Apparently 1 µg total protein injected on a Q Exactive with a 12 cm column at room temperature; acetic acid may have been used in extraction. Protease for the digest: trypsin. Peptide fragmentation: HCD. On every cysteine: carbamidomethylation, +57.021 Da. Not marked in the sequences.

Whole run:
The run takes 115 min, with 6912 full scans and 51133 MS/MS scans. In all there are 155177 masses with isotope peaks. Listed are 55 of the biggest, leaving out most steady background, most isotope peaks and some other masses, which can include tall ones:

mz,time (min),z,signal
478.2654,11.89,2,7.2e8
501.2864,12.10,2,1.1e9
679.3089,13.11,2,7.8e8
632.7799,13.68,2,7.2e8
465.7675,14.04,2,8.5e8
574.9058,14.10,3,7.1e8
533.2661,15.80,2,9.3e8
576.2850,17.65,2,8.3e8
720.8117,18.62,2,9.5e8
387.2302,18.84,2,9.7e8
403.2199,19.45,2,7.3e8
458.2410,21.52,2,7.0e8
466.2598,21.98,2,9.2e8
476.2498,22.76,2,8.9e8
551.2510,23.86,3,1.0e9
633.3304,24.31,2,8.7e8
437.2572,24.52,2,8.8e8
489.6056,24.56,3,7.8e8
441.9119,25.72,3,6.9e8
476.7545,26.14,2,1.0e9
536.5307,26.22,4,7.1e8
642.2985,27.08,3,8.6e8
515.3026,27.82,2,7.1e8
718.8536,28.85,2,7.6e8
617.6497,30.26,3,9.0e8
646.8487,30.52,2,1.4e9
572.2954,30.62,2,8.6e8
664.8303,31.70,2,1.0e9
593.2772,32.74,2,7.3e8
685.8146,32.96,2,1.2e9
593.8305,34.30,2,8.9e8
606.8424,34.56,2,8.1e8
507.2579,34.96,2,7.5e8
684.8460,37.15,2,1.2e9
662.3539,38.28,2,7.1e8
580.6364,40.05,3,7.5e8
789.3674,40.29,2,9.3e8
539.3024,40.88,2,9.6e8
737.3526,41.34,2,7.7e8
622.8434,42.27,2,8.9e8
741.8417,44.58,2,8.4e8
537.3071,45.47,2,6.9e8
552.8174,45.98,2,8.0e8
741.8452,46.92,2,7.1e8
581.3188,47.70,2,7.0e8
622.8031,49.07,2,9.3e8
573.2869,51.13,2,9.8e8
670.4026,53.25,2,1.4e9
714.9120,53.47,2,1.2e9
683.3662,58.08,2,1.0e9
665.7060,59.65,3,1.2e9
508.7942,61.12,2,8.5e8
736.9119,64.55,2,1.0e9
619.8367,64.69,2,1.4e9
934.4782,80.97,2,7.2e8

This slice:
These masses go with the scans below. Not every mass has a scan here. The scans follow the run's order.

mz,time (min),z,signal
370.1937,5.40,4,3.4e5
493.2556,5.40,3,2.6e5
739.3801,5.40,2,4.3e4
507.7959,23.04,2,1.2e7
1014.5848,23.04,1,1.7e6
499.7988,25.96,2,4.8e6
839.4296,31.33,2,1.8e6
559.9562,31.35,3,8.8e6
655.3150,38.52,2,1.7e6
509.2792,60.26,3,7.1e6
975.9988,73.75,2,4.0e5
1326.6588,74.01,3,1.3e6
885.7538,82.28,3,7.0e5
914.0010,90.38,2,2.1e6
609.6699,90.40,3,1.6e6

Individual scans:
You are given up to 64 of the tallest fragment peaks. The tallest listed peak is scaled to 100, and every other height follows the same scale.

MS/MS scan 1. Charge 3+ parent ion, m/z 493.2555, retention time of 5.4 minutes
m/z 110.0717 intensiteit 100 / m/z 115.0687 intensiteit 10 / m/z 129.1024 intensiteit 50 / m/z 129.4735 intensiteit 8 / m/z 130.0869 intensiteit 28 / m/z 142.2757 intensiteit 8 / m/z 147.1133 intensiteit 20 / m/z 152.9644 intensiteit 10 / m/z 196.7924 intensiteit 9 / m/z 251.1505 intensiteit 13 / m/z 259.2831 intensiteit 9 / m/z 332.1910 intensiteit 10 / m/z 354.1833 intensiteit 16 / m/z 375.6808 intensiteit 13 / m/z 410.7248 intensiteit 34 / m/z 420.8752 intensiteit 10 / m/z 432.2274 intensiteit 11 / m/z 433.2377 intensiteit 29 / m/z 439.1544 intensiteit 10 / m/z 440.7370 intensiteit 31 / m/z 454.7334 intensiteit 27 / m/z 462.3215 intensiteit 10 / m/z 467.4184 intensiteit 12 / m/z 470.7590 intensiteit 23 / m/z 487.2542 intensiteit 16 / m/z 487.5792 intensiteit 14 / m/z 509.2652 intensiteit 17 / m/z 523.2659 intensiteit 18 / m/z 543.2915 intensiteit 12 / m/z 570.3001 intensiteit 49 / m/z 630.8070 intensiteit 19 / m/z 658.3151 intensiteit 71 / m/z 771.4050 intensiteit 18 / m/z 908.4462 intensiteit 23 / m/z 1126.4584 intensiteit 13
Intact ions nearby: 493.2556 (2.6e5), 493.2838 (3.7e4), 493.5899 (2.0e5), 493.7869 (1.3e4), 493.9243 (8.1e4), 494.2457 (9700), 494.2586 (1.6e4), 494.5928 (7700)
Peaks accounted for: [(147.1133, "y1"), (332.1910, "y3"), (433.2377, "y4"), (570.3001, "y5"), (354.1833, "y6^2+"), (410.7248, "y7^2+"), (543.2915, "b4"), (658.3151, "b5"), (771.4050, "b6"), (454.7334, "b7^2+"), (523.2659, "b8^2+"), (630.8070, "b10^2+"), (129.1024, "y1-H2O"), (130.0869, "y1-NH3"), (487.2542, "precursor-H2O^3+"), (487.5792, "precursor-NH3^3+"), (251.1505, "int(LH)"), (110.0717, "H immonium")]
Peptide candidates: {"RKEEDLHHTNAK": "99%"}

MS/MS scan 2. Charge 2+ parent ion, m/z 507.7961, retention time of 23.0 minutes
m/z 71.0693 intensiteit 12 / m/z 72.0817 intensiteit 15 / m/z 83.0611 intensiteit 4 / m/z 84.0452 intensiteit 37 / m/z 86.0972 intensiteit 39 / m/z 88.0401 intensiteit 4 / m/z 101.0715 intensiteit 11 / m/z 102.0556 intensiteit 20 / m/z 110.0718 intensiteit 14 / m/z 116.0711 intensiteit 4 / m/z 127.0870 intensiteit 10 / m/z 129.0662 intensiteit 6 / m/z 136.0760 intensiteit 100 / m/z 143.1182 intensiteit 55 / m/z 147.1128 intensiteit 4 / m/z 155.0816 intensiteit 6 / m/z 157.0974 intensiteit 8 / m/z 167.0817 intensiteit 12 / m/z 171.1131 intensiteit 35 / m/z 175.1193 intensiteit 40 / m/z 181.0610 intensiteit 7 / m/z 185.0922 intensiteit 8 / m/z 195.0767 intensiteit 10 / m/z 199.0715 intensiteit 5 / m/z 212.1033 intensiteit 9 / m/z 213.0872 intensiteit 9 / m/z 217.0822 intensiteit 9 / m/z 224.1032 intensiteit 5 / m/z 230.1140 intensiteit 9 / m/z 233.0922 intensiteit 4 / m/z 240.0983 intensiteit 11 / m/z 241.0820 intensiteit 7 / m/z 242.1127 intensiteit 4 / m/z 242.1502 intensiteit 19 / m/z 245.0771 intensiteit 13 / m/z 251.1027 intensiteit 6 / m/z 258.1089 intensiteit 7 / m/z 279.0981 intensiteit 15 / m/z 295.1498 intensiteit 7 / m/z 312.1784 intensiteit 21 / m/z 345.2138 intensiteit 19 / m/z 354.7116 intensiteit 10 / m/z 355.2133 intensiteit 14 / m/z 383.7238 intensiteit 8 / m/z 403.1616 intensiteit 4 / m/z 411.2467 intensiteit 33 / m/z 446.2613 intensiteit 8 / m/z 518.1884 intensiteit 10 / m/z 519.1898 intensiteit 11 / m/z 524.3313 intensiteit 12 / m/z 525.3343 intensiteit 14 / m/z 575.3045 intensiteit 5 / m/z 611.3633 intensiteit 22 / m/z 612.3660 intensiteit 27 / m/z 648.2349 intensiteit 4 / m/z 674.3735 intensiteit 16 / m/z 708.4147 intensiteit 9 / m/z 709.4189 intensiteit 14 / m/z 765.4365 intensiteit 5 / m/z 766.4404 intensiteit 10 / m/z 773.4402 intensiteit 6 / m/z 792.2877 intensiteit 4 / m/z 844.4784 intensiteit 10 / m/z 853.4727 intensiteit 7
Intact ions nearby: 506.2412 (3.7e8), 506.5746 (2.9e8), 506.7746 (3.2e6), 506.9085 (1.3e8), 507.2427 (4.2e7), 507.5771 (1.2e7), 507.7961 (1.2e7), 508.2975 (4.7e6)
Peaks accounted for: [(147.1128, "y1"), (345.2138, "y3"), (446.2613, "y4"), (575.3045, "y5"), (674.3735, "y6"), (773.4402, "y7"), (844.4784, "y8"), (171.1131, "b2"), (242.1502, "b3"), (143.1182, "a2"), (72.0817, "V immonium"), (84.0452, "E-H2O immonium"), (86.0972, "L/I immonium"), (102.0556, "E immonium")]
Peptide candidates: {"GIAVVETPTK": "99%"}

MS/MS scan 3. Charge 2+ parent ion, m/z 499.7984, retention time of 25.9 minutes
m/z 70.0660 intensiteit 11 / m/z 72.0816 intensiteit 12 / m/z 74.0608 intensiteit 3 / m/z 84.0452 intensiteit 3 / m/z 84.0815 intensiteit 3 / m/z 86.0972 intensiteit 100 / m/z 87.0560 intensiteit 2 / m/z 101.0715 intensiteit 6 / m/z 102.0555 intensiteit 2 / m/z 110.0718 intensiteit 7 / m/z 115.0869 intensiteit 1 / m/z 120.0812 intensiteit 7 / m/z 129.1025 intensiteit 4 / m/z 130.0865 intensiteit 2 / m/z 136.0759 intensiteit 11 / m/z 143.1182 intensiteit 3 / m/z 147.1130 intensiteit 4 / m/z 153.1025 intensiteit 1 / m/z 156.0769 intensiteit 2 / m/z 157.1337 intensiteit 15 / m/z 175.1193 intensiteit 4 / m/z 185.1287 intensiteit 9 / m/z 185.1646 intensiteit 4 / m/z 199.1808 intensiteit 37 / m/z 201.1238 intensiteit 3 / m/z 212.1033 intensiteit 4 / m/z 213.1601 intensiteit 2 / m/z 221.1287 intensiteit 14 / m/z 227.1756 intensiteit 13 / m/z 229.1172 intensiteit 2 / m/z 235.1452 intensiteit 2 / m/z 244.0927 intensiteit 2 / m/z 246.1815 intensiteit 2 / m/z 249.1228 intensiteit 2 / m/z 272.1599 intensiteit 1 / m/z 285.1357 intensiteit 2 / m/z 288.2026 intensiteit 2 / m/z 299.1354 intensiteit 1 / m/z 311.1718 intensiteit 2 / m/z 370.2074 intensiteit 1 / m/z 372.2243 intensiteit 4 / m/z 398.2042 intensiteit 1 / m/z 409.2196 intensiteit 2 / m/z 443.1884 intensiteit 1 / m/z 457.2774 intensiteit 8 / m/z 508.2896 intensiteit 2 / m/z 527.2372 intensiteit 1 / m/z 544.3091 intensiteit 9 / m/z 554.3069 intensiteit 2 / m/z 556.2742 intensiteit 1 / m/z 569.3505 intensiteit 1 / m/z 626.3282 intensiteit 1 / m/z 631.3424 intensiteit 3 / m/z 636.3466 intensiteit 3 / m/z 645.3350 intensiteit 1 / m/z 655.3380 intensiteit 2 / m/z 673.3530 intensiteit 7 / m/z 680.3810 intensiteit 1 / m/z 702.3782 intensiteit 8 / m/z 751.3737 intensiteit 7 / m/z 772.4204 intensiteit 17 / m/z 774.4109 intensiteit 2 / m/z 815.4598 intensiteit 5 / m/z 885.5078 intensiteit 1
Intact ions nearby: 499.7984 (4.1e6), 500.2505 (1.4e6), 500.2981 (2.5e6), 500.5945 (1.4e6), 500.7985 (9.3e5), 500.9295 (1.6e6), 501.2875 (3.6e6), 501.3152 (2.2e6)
Peaks accounted for: [(147.1130, "y1"), (246.1815, "y2"), (457.2774, "y4"), (544.3091, "y5"), (673.3530, "y6"), (772.4204, "y7"), (885.5078, "y8"), (227.1756, "b2"), (129.1025, "y1-H2O"), (130.0865, "y1-NH3"), (655.3380, "y6-H2O"), (199.1808, "a2"), (185.1646, "int(IV-CO)"), (201.1238, "int(VE-CO)"), (212.1033, "int(PN)"), (213.1601, "int(IV)"), (229.1172, "int(VE)"), (299.1354, "int(SPN)"), (311.1718, "int(PNV)"), (398.2042, "int(SPNV)"), (70.0660, "P immonium"), (72.0816, "V immonium"), (84.0452, "E-H2O immonium"), (84.0815, "K-NH3 immonium"), (86.0972, "L/I immonium"), (87.0560, "N immonium"), (102.0555, "E immonium")]
Peptide candidates: {"LIVESPNVK": "99%"}

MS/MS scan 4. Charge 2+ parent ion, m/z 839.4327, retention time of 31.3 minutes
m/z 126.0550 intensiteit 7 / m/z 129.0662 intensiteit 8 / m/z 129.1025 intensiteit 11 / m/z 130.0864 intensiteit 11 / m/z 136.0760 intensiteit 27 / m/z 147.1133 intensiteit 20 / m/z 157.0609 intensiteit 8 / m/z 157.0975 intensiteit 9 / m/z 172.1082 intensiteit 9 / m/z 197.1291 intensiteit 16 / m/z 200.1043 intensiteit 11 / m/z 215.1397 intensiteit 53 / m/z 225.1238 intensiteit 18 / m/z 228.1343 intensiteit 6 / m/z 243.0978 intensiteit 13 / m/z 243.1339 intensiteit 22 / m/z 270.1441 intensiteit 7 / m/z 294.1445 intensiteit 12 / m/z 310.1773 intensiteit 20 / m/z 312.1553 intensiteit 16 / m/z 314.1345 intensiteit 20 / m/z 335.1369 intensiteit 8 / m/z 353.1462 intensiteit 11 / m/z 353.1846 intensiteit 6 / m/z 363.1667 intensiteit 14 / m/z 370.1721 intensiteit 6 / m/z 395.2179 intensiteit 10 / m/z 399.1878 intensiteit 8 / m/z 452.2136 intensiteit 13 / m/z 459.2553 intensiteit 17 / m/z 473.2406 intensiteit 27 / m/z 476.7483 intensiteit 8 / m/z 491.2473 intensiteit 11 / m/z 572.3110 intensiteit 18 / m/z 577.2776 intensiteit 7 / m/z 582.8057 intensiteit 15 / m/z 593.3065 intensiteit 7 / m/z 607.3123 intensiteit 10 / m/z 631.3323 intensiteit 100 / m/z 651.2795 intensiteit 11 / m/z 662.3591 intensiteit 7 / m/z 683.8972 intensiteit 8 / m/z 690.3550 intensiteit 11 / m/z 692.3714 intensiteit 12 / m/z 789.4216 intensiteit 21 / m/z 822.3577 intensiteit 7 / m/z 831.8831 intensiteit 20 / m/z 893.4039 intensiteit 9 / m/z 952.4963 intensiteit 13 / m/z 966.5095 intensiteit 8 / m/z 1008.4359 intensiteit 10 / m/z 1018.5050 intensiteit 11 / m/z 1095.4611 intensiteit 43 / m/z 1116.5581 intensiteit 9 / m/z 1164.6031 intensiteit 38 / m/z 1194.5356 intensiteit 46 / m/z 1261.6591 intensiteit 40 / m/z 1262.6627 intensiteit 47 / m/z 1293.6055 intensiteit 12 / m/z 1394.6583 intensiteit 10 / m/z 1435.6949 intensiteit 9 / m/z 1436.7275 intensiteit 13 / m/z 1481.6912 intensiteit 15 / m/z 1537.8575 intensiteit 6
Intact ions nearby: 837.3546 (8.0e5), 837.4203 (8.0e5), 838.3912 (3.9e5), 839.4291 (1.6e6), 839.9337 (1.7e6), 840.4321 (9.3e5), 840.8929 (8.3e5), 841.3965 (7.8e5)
Peaks accounted for: [(147.1133, "y1"), (310.1773, "y2"), (473.2406, "y3"), (572.3110, "y4"), (966.5095, "y8"), (1164.6031, "y10"), (582.8057, "y10^2+"), (1261.6591, "y11"), (631.3323, "y11^2+"), (243.1339, "b2"), (129.1025, "y1-H2O"), (130.0864, "y1-NH3"), (225.1238, "b2-H2O"), (312.1553, "b3-H2O"), (399.1878, "b4-H2O"), (215.1397, "a2"), (353.1846, "int(PPTG)"), (577.2776, "int(PPTGSH)"), (593.3065, "int(PTGSHI)"), (136.0760, "Y immonium"), (1262.6627, "y11 13C")]
Peptide candidates: {"ELSSPPTGSHIVYYK": "99%"}

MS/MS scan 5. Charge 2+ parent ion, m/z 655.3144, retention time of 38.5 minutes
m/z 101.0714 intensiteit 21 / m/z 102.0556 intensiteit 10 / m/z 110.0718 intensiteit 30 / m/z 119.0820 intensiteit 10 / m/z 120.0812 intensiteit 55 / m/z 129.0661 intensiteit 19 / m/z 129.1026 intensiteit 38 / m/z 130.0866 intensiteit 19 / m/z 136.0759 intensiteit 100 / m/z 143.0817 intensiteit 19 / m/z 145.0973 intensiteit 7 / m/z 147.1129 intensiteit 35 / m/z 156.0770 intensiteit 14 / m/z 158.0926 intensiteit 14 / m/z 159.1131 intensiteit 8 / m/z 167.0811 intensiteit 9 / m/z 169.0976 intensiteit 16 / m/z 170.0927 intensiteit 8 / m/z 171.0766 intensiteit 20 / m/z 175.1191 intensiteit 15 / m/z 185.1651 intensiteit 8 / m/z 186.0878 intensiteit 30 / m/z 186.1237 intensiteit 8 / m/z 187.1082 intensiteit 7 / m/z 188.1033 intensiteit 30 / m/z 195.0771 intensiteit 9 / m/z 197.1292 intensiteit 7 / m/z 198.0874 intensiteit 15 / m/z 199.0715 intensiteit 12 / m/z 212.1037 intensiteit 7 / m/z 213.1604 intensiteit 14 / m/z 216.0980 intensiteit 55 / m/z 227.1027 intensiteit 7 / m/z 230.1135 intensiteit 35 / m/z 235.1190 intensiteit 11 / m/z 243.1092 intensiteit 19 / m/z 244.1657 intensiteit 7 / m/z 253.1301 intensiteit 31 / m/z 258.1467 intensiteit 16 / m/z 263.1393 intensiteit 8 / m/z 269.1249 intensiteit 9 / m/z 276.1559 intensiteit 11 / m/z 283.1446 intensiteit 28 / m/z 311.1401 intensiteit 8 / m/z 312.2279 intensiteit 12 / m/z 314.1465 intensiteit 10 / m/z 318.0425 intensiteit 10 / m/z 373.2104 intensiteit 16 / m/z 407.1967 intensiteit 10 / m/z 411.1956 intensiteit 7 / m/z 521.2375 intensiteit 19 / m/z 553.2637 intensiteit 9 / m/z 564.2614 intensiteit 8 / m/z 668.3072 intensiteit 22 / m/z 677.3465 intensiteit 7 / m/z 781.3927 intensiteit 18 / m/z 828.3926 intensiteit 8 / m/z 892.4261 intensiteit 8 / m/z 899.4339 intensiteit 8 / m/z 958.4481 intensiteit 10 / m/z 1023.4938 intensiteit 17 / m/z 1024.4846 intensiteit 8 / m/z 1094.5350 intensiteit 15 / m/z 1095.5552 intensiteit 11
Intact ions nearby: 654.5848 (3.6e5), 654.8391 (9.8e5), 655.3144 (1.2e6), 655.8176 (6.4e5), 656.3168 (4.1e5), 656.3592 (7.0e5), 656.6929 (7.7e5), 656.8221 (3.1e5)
Peaks accounted for: [(147.1129, "y1"), (276.1559, "y2"), (407.1967, "y3"), (521.2375, "y4"), (668.3072, "y5"), (781.3927, "y6"), (1023.4938, "y8"), (1094.5350, "y9"), (216.0980, "b2"), (129.1026, "y1-H2O"), (130.0866, "y1-NH3"), (258.1467, "y2-H2O"), (892.4261, "y7-NH3"), (198.0874, "b2-H2O"), (199.0715, "b2-NH3"), (269.1249, "b3-H2O"), (188.1033, "a2"), (314.1465, "int(ANQ)"), (101.0714, "Q immonium"), (102.0556, "E immonium"), (120.0812, "F immonium")]
Peptide candidates: {"NTANQLFNMEK": "99%"}

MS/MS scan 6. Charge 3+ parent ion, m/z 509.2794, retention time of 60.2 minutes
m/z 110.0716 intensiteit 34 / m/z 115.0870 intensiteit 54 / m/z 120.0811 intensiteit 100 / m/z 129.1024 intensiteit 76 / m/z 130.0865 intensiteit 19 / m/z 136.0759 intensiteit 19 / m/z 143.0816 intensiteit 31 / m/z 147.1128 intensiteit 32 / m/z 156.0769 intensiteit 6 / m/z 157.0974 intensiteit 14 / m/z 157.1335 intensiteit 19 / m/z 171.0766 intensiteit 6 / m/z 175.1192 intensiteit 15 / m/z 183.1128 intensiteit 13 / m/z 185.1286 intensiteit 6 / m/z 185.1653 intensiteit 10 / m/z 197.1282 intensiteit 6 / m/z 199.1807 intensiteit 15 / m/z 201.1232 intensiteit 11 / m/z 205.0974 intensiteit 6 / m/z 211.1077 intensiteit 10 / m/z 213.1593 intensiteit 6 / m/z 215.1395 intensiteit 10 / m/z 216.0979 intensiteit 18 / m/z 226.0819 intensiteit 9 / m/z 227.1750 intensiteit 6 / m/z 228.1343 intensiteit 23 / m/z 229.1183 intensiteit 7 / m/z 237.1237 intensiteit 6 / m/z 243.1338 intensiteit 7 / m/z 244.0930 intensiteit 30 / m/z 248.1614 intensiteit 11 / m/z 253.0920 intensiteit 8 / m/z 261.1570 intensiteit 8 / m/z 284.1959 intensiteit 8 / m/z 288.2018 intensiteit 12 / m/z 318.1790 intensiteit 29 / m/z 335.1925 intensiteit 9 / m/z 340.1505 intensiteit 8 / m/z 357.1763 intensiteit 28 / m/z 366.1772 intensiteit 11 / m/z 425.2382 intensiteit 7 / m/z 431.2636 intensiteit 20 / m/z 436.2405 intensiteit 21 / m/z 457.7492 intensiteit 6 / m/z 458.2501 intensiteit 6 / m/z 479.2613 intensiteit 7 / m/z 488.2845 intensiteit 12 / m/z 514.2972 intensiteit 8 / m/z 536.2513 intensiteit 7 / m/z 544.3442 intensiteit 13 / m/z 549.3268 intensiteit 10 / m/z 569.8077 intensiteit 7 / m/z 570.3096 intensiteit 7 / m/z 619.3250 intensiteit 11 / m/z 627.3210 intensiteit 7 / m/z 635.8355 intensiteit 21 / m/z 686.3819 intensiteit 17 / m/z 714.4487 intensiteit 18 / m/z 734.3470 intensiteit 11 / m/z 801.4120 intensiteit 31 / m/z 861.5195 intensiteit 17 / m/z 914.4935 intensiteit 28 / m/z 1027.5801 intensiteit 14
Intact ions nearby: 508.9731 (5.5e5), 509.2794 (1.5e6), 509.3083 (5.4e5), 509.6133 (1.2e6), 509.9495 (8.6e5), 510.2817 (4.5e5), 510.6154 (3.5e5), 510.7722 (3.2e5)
Peaks accounted for: [(147.1128, "y1"), (248.1614, "y2"), (335.1925, "y3"), (436.2405, "y4"), (549.3268, "y5"), (686.3819, "y6"), (801.4120, "y7"), (914.4935, "y8"), (457.7492, "y8^2+"), (1027.5801, "y9"), (514.2972, "y9^2+"), (635.8355, "y11^2+"), (143.0816, "b2"), (129.1024, "y1-H2O"), (130.0865, "y1-NH3"), (569.8077, "y10-H2O^2+"), (627.3210, "y11-NH3^2+"), (115.0870, "a2"), (357.1763, "int(LNE)"), (366.1772, "int(IDH)"), (479.2613, "int(LIDH)"), (110.0716, "H immonium"), (458.2501, "y8^2+ 13C"), (570.3096, "y10-H2O^2+ 13C")]
Peptide candidates: {"AALNELIDHITSTK": "99%"}

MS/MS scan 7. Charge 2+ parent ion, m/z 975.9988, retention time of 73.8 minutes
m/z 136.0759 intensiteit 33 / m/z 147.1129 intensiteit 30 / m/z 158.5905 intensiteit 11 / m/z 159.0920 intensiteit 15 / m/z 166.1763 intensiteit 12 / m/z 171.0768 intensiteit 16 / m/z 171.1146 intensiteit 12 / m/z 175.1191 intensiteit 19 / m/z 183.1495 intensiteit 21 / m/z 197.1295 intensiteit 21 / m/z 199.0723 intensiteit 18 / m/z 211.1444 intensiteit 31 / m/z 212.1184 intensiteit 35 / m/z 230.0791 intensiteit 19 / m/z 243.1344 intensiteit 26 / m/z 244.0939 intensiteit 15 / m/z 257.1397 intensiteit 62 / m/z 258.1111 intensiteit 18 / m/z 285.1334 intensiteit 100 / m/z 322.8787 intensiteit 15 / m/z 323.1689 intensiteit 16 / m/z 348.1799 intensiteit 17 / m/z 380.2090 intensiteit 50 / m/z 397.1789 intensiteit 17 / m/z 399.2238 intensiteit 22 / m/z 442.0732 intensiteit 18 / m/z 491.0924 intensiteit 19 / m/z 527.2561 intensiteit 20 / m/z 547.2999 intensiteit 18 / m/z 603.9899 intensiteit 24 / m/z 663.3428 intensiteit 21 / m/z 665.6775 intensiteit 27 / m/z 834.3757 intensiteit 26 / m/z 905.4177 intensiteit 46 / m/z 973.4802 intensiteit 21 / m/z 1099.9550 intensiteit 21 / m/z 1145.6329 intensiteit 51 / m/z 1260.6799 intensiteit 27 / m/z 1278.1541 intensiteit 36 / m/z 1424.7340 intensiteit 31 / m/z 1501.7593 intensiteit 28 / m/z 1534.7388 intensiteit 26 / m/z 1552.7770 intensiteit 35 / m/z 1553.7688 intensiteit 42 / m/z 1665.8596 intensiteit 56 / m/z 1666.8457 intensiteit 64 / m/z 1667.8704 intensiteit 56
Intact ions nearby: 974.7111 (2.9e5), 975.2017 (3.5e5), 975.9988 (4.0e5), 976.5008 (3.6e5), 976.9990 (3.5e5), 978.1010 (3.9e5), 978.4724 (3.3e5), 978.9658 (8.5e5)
Peaks accounted for: [(175.1191, "y1"), (1145.6329, "y10"), (1260.6799, "y11"), (1552.7770, "y13"), (1665.8596, "y14"), (285.1334, "b2"), (527.2561, "b4"), (1534.7388, "y13-H2O"), (380.2090, "b3-H2O"), (257.1397, "a2"), (136.0759, "Y immonium"), (1553.7688, "y13 13C")]
Peptide candidates: {"HFLEYDGIELLIATCR via the M+1 peak": "90%"}

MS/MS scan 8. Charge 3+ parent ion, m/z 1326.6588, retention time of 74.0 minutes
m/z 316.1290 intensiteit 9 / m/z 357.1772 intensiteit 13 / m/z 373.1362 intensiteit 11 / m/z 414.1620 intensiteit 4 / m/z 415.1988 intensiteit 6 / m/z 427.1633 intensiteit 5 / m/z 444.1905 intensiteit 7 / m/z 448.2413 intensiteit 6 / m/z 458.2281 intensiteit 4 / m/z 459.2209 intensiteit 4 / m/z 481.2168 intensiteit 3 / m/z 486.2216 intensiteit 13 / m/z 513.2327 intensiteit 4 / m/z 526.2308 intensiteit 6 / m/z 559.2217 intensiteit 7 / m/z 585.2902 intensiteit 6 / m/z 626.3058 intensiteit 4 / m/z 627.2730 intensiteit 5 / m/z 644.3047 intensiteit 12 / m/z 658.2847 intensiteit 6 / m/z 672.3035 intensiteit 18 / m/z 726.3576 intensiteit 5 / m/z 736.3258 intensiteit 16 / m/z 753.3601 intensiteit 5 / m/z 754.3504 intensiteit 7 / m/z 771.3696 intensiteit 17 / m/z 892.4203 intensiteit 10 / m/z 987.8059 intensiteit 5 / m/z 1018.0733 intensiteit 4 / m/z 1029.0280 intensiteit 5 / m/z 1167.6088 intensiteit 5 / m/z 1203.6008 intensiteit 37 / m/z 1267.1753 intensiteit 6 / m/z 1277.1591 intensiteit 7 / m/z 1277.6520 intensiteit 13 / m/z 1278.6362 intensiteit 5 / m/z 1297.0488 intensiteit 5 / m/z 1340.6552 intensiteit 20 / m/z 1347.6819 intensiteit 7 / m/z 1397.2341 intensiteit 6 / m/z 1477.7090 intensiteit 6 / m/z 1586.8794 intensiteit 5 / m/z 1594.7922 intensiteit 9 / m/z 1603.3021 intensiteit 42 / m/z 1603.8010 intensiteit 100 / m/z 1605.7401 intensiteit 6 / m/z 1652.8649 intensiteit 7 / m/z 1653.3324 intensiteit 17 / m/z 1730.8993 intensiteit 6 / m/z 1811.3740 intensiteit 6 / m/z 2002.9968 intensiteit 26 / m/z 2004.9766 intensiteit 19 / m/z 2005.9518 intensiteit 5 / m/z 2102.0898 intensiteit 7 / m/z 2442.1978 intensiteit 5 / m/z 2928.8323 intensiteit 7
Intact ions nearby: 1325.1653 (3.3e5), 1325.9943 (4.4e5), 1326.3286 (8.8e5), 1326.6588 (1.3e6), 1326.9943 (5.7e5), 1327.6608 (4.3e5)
Peaks accounted for: [(448.2413, "y4"), (736.3258, "y7"), (892.4203, "y9"), (1203.6008, "y12"), (1267.1753, "y24^2+"), (1603.3021, "y30^2+"), (357.1772, "b3"), (486.2216, "b4"), (672.3035, "b5"), (771.3696, "b6"), (1594.7922, "y30-NH3^2+"), (753.3601, "b6-H2O"), (754.3504, "b6-NH3"), (1477.7090, "b26-NH3^2+"), (458.2281, "a4"), (644.3047, "a5"), (373.1362, "int(DQE)"), (414.1620, "int(PNSD)"), (415.1988, "int(EWV)"), (444.1905, "int(QEW)"), (513.2327, "int(PNSDV)"), (1603.8010, "y30^2+ 13C")]
Peptide candidates: {"LDQEWVPNSDVCSLYLRPTLIGTDPTLGVGCATEAK via the M+2 peak": "55%", "LDQEWVPN[Deamidated]SDVCSLYLRPTLIGTDPTLGVGCATEAK via the M+1 peak": "35%"}

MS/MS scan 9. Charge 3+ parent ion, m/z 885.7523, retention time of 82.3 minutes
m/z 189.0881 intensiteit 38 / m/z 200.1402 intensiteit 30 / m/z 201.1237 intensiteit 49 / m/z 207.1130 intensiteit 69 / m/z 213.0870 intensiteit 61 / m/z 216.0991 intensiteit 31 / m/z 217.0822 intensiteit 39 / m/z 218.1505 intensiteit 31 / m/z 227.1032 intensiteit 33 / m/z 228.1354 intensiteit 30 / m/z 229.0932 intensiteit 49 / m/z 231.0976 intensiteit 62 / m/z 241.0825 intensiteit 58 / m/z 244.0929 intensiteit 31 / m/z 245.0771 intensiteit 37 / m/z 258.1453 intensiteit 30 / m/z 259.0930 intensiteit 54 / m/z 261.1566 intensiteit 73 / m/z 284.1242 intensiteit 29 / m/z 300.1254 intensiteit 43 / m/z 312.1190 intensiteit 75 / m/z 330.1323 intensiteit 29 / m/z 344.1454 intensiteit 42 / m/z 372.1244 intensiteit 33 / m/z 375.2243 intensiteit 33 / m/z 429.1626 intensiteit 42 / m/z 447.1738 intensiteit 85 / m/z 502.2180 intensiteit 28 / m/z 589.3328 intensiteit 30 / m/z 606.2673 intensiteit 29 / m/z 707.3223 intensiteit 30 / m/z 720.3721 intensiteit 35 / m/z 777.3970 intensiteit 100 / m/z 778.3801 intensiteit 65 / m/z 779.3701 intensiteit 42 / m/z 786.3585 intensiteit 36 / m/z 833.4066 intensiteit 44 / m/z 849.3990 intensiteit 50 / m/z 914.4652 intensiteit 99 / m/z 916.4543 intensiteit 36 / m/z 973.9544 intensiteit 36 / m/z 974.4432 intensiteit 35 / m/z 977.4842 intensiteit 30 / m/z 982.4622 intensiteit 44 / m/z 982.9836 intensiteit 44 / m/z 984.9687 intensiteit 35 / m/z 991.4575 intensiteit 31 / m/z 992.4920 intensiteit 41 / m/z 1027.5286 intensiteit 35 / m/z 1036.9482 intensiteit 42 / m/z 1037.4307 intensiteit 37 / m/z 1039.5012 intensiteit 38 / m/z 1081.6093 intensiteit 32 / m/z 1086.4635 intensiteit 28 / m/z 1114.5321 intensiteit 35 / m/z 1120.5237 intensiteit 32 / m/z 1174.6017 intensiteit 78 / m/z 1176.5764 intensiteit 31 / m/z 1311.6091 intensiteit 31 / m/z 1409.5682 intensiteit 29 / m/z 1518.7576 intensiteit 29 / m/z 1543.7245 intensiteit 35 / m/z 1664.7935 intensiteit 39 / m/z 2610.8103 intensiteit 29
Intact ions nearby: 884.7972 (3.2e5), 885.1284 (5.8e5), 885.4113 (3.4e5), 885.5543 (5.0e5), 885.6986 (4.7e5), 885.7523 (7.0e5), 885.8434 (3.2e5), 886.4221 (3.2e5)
Peaks accounted for: [(261.1566, "y2"), (589.3328, "y6"), (720.3721, "y7"), (777.3970, "y8"), (914.4652, "y9"), (1027.5286, "y10"), (1174.6017, "y11"), (1664.7935, "y15"), (982.4622, "y18^2+"), (189.0881, "b2"), (447.1738, "b4"), (258.1453, "y5-NH3^2+"), (916.4543, "y17-H2O^2+"), (973.9544, "y18-NH3^2+"), (429.1626, "b4-H2O"), (216.0991, "int(GAS)"), (344.1454, "int(DEV)")]
Peptide candidates: {"STEEMLNNAFDEVFIHGMGASINK via the M+1 peak": "85%"}

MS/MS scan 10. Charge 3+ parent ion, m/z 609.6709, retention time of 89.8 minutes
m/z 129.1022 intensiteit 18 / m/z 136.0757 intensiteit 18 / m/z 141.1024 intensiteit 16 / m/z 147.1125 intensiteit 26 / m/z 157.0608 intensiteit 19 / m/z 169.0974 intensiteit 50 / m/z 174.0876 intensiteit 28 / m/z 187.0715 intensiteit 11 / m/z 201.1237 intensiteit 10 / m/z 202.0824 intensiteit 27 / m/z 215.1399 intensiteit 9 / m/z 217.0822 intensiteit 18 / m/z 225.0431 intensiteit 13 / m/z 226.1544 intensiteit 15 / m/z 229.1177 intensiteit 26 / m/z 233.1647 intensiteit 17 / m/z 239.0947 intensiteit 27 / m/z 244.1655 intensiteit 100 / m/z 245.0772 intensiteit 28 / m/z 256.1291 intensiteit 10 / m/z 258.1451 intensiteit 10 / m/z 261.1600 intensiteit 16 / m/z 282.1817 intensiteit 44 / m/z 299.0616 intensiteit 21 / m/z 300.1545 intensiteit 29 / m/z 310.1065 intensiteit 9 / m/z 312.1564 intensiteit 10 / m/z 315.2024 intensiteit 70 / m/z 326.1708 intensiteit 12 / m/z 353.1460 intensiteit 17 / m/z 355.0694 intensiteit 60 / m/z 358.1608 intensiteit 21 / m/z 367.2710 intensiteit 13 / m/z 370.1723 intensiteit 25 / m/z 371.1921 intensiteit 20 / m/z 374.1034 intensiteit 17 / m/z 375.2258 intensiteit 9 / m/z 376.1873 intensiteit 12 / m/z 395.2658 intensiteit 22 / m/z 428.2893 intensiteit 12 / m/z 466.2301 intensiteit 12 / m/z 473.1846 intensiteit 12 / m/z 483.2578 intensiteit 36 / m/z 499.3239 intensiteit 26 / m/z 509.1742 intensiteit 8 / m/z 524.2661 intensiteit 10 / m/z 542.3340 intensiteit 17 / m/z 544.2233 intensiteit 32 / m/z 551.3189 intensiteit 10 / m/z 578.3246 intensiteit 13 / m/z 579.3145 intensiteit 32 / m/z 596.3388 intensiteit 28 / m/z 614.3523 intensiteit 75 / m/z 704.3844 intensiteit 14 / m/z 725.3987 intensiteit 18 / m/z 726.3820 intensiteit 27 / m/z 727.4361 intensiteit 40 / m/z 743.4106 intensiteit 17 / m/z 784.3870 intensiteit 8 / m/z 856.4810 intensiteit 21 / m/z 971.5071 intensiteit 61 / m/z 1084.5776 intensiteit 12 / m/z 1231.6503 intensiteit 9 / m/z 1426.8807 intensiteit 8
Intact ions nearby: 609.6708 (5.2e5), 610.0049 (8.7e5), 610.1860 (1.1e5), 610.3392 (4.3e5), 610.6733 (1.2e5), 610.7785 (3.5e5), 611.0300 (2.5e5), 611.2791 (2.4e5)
Peaks accounted for: [(147.1125, "y1"), (244.1655, "y2"), (315.2024, "y3"), (428.2893, "y4"), (499.3239, "y5"), (614.3523, "y6"), (727.4361, "y7"), (1084.5776, "y10"), (1231.6503, "y11"), (202.0824, "b2"), (370.1723, "b4"), (483.2578, "b5"), (596.3388, "b6"), (743.4106, "b7"), (856.4810, "b8"), (971.5071, "b9"), (129.1022, "y1-H2O"), (226.1544, "y2-H2O"), (353.1460, "b4-NH3"), (466.2301, "b5-NH3"), (578.3246, "b6-H2O"), (579.3145, "b6-NH3"), (725.3987, "b7-H2O"), (726.3820, "b7-NH3"), (174.0876, "a2"), (141.1024, "int(PA-CO)"), (169.0974, "int(PA)"), (187.0715, "int(DA)"), (201.1237, "int(ID-CO)"), (217.0822, "int(DE-CO)"), (229.1177, "int(ID)"), (233.1647, "int(LF-CO)"), (245.0772, "int(DE)"), (256.1291, "int(SPA)"), (261.1600, "int(LF)"), (282.1817, "int(PAI)"), (300.1545, "int(IDA)"), (358.1608, "int(IDE)"), (371.1921, "int(DAIA)"), (376.1873, "int(FID)"), (395.2658, "int(PAIL)"), (473.1846, "int(DEID)"), (542.3340, "int(PAILF)")]
Peptide candidates: {"NSPAILFIDEIDAIAPK": "99%"}

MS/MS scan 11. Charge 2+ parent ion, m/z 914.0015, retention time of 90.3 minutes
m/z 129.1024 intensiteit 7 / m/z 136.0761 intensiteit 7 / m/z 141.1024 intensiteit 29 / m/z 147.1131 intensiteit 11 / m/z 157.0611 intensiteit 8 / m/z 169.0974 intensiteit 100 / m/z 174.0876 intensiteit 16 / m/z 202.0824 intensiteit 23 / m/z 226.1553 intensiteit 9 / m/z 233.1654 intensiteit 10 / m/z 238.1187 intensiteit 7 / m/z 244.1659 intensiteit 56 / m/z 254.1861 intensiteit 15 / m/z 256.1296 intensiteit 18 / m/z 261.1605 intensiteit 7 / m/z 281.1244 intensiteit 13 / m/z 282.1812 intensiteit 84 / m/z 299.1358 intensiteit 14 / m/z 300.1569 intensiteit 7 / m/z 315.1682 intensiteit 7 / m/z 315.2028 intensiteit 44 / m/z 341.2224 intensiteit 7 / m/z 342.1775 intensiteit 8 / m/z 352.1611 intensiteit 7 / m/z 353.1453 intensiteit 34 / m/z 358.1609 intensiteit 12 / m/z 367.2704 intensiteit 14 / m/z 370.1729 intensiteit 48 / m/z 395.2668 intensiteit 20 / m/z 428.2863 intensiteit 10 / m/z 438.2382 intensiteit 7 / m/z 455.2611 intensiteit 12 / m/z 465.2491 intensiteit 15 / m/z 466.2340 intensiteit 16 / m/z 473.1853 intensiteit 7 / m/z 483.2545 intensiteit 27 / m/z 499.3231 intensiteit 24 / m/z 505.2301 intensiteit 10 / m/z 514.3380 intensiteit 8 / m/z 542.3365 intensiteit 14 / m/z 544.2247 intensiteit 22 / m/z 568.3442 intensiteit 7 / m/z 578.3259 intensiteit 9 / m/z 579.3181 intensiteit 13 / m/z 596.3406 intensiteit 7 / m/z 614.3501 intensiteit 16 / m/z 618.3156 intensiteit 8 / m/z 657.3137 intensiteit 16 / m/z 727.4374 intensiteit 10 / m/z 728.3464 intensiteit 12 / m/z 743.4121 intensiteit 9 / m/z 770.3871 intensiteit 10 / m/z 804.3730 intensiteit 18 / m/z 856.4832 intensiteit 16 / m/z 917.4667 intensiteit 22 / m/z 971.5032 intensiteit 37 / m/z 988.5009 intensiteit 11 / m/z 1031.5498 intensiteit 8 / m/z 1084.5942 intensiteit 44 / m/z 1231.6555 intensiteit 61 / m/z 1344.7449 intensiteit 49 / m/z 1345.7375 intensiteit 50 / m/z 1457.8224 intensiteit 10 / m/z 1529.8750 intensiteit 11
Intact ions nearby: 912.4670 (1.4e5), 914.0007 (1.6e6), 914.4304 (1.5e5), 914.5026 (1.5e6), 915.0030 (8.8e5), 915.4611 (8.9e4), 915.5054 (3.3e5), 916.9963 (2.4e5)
The same neutral mass as scan 10, in a different charge state. Shared peaks include that scan's y2, y3, y4, y5, y6, y7, y10 and y11.
Peaks accounted for: [(147.1131, "y1"), (244.1659, "y2"), (315.2028, "y3"), (428.2863, "y4"), (499.3231, "y5"), (614.3501, "y6"), (727.4374, "y7"), (1084.5942, "y10"), (1231.6555, "y11"), (1344.7449, "y12"), (1457.8224, "y13"), (202.0824, "b2"), (299.1358, "b3"), (370.1729, "b4"), (483.2545, "b5"), (596.3406, "b6"), (743.4121, "b7"), (856.4832, "b8"), (129.1024, "y1-H2O"), (226.1553, "y2-H2O"), (281.1244, "b3-H2O"), (352.1611, "b4-H2O"), (353.1453, "b4-NH3"), (465.2491, "b5-H2O"), (466.2340, "b5-NH3"), (578.3259, "b6-H2O"), (579.3181, "b6-NH3"), (174.0876, "a2"), (342.1775, "a4"), (455.2611, "a5"), (568.3442, "a6"), (141.1024, "int(PA-CO)"), (169.0974, "int(PA)"), (233.1654, "int(LF-CO)"), (238.1187, "int(SPA-H2O)"), (256.1296, "int(SPA)"), (261.1605, "int(LF)"), (282.1812, "int(PAI)"), (300.1569, "int(IDA)"), (358.1609, "int(IDE)"), (395.2668, "int(PAIL)"), (473.1853, "int(DEID)"), (505.2301, "int(FIDE)"), (542.3365, "int(PAILF)"), (1345.7375, "y12 13C")]
Peptide candidates: {"NSPAILFIDEIDAIAPK": "99%"}

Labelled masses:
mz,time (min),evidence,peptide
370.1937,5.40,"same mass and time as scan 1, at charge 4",RKEEDLHHTNAK
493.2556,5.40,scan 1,RKEEDLHHTNAK
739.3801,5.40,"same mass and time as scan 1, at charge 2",RKEEDLHHTNAK
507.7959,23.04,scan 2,GIAVVETPTK
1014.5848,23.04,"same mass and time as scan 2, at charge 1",GIAVVETPTK
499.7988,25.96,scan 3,LIVESPNVK
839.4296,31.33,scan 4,ELSSPPTGSHIVYYK
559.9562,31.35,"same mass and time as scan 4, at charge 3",ELSSPPTGSHIVYYK
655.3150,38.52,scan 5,NTANQLFNMEK
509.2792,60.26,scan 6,AALNELIDHITSTK
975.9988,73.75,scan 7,HFLEYDGIELLIATCR via the M+1 peak
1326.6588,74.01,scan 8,LDQEWVPNSDVCSLYLRPTLIGTDPTLGVGCATEAK via the M+2 peak (uncertain)
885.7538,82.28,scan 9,STEEMLNNAFDEVFIHGMGASINK via the M+1 peak
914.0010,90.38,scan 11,NSPAILFIDEIDAIAPK
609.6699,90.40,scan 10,NSPAILFIDEIDAIAPK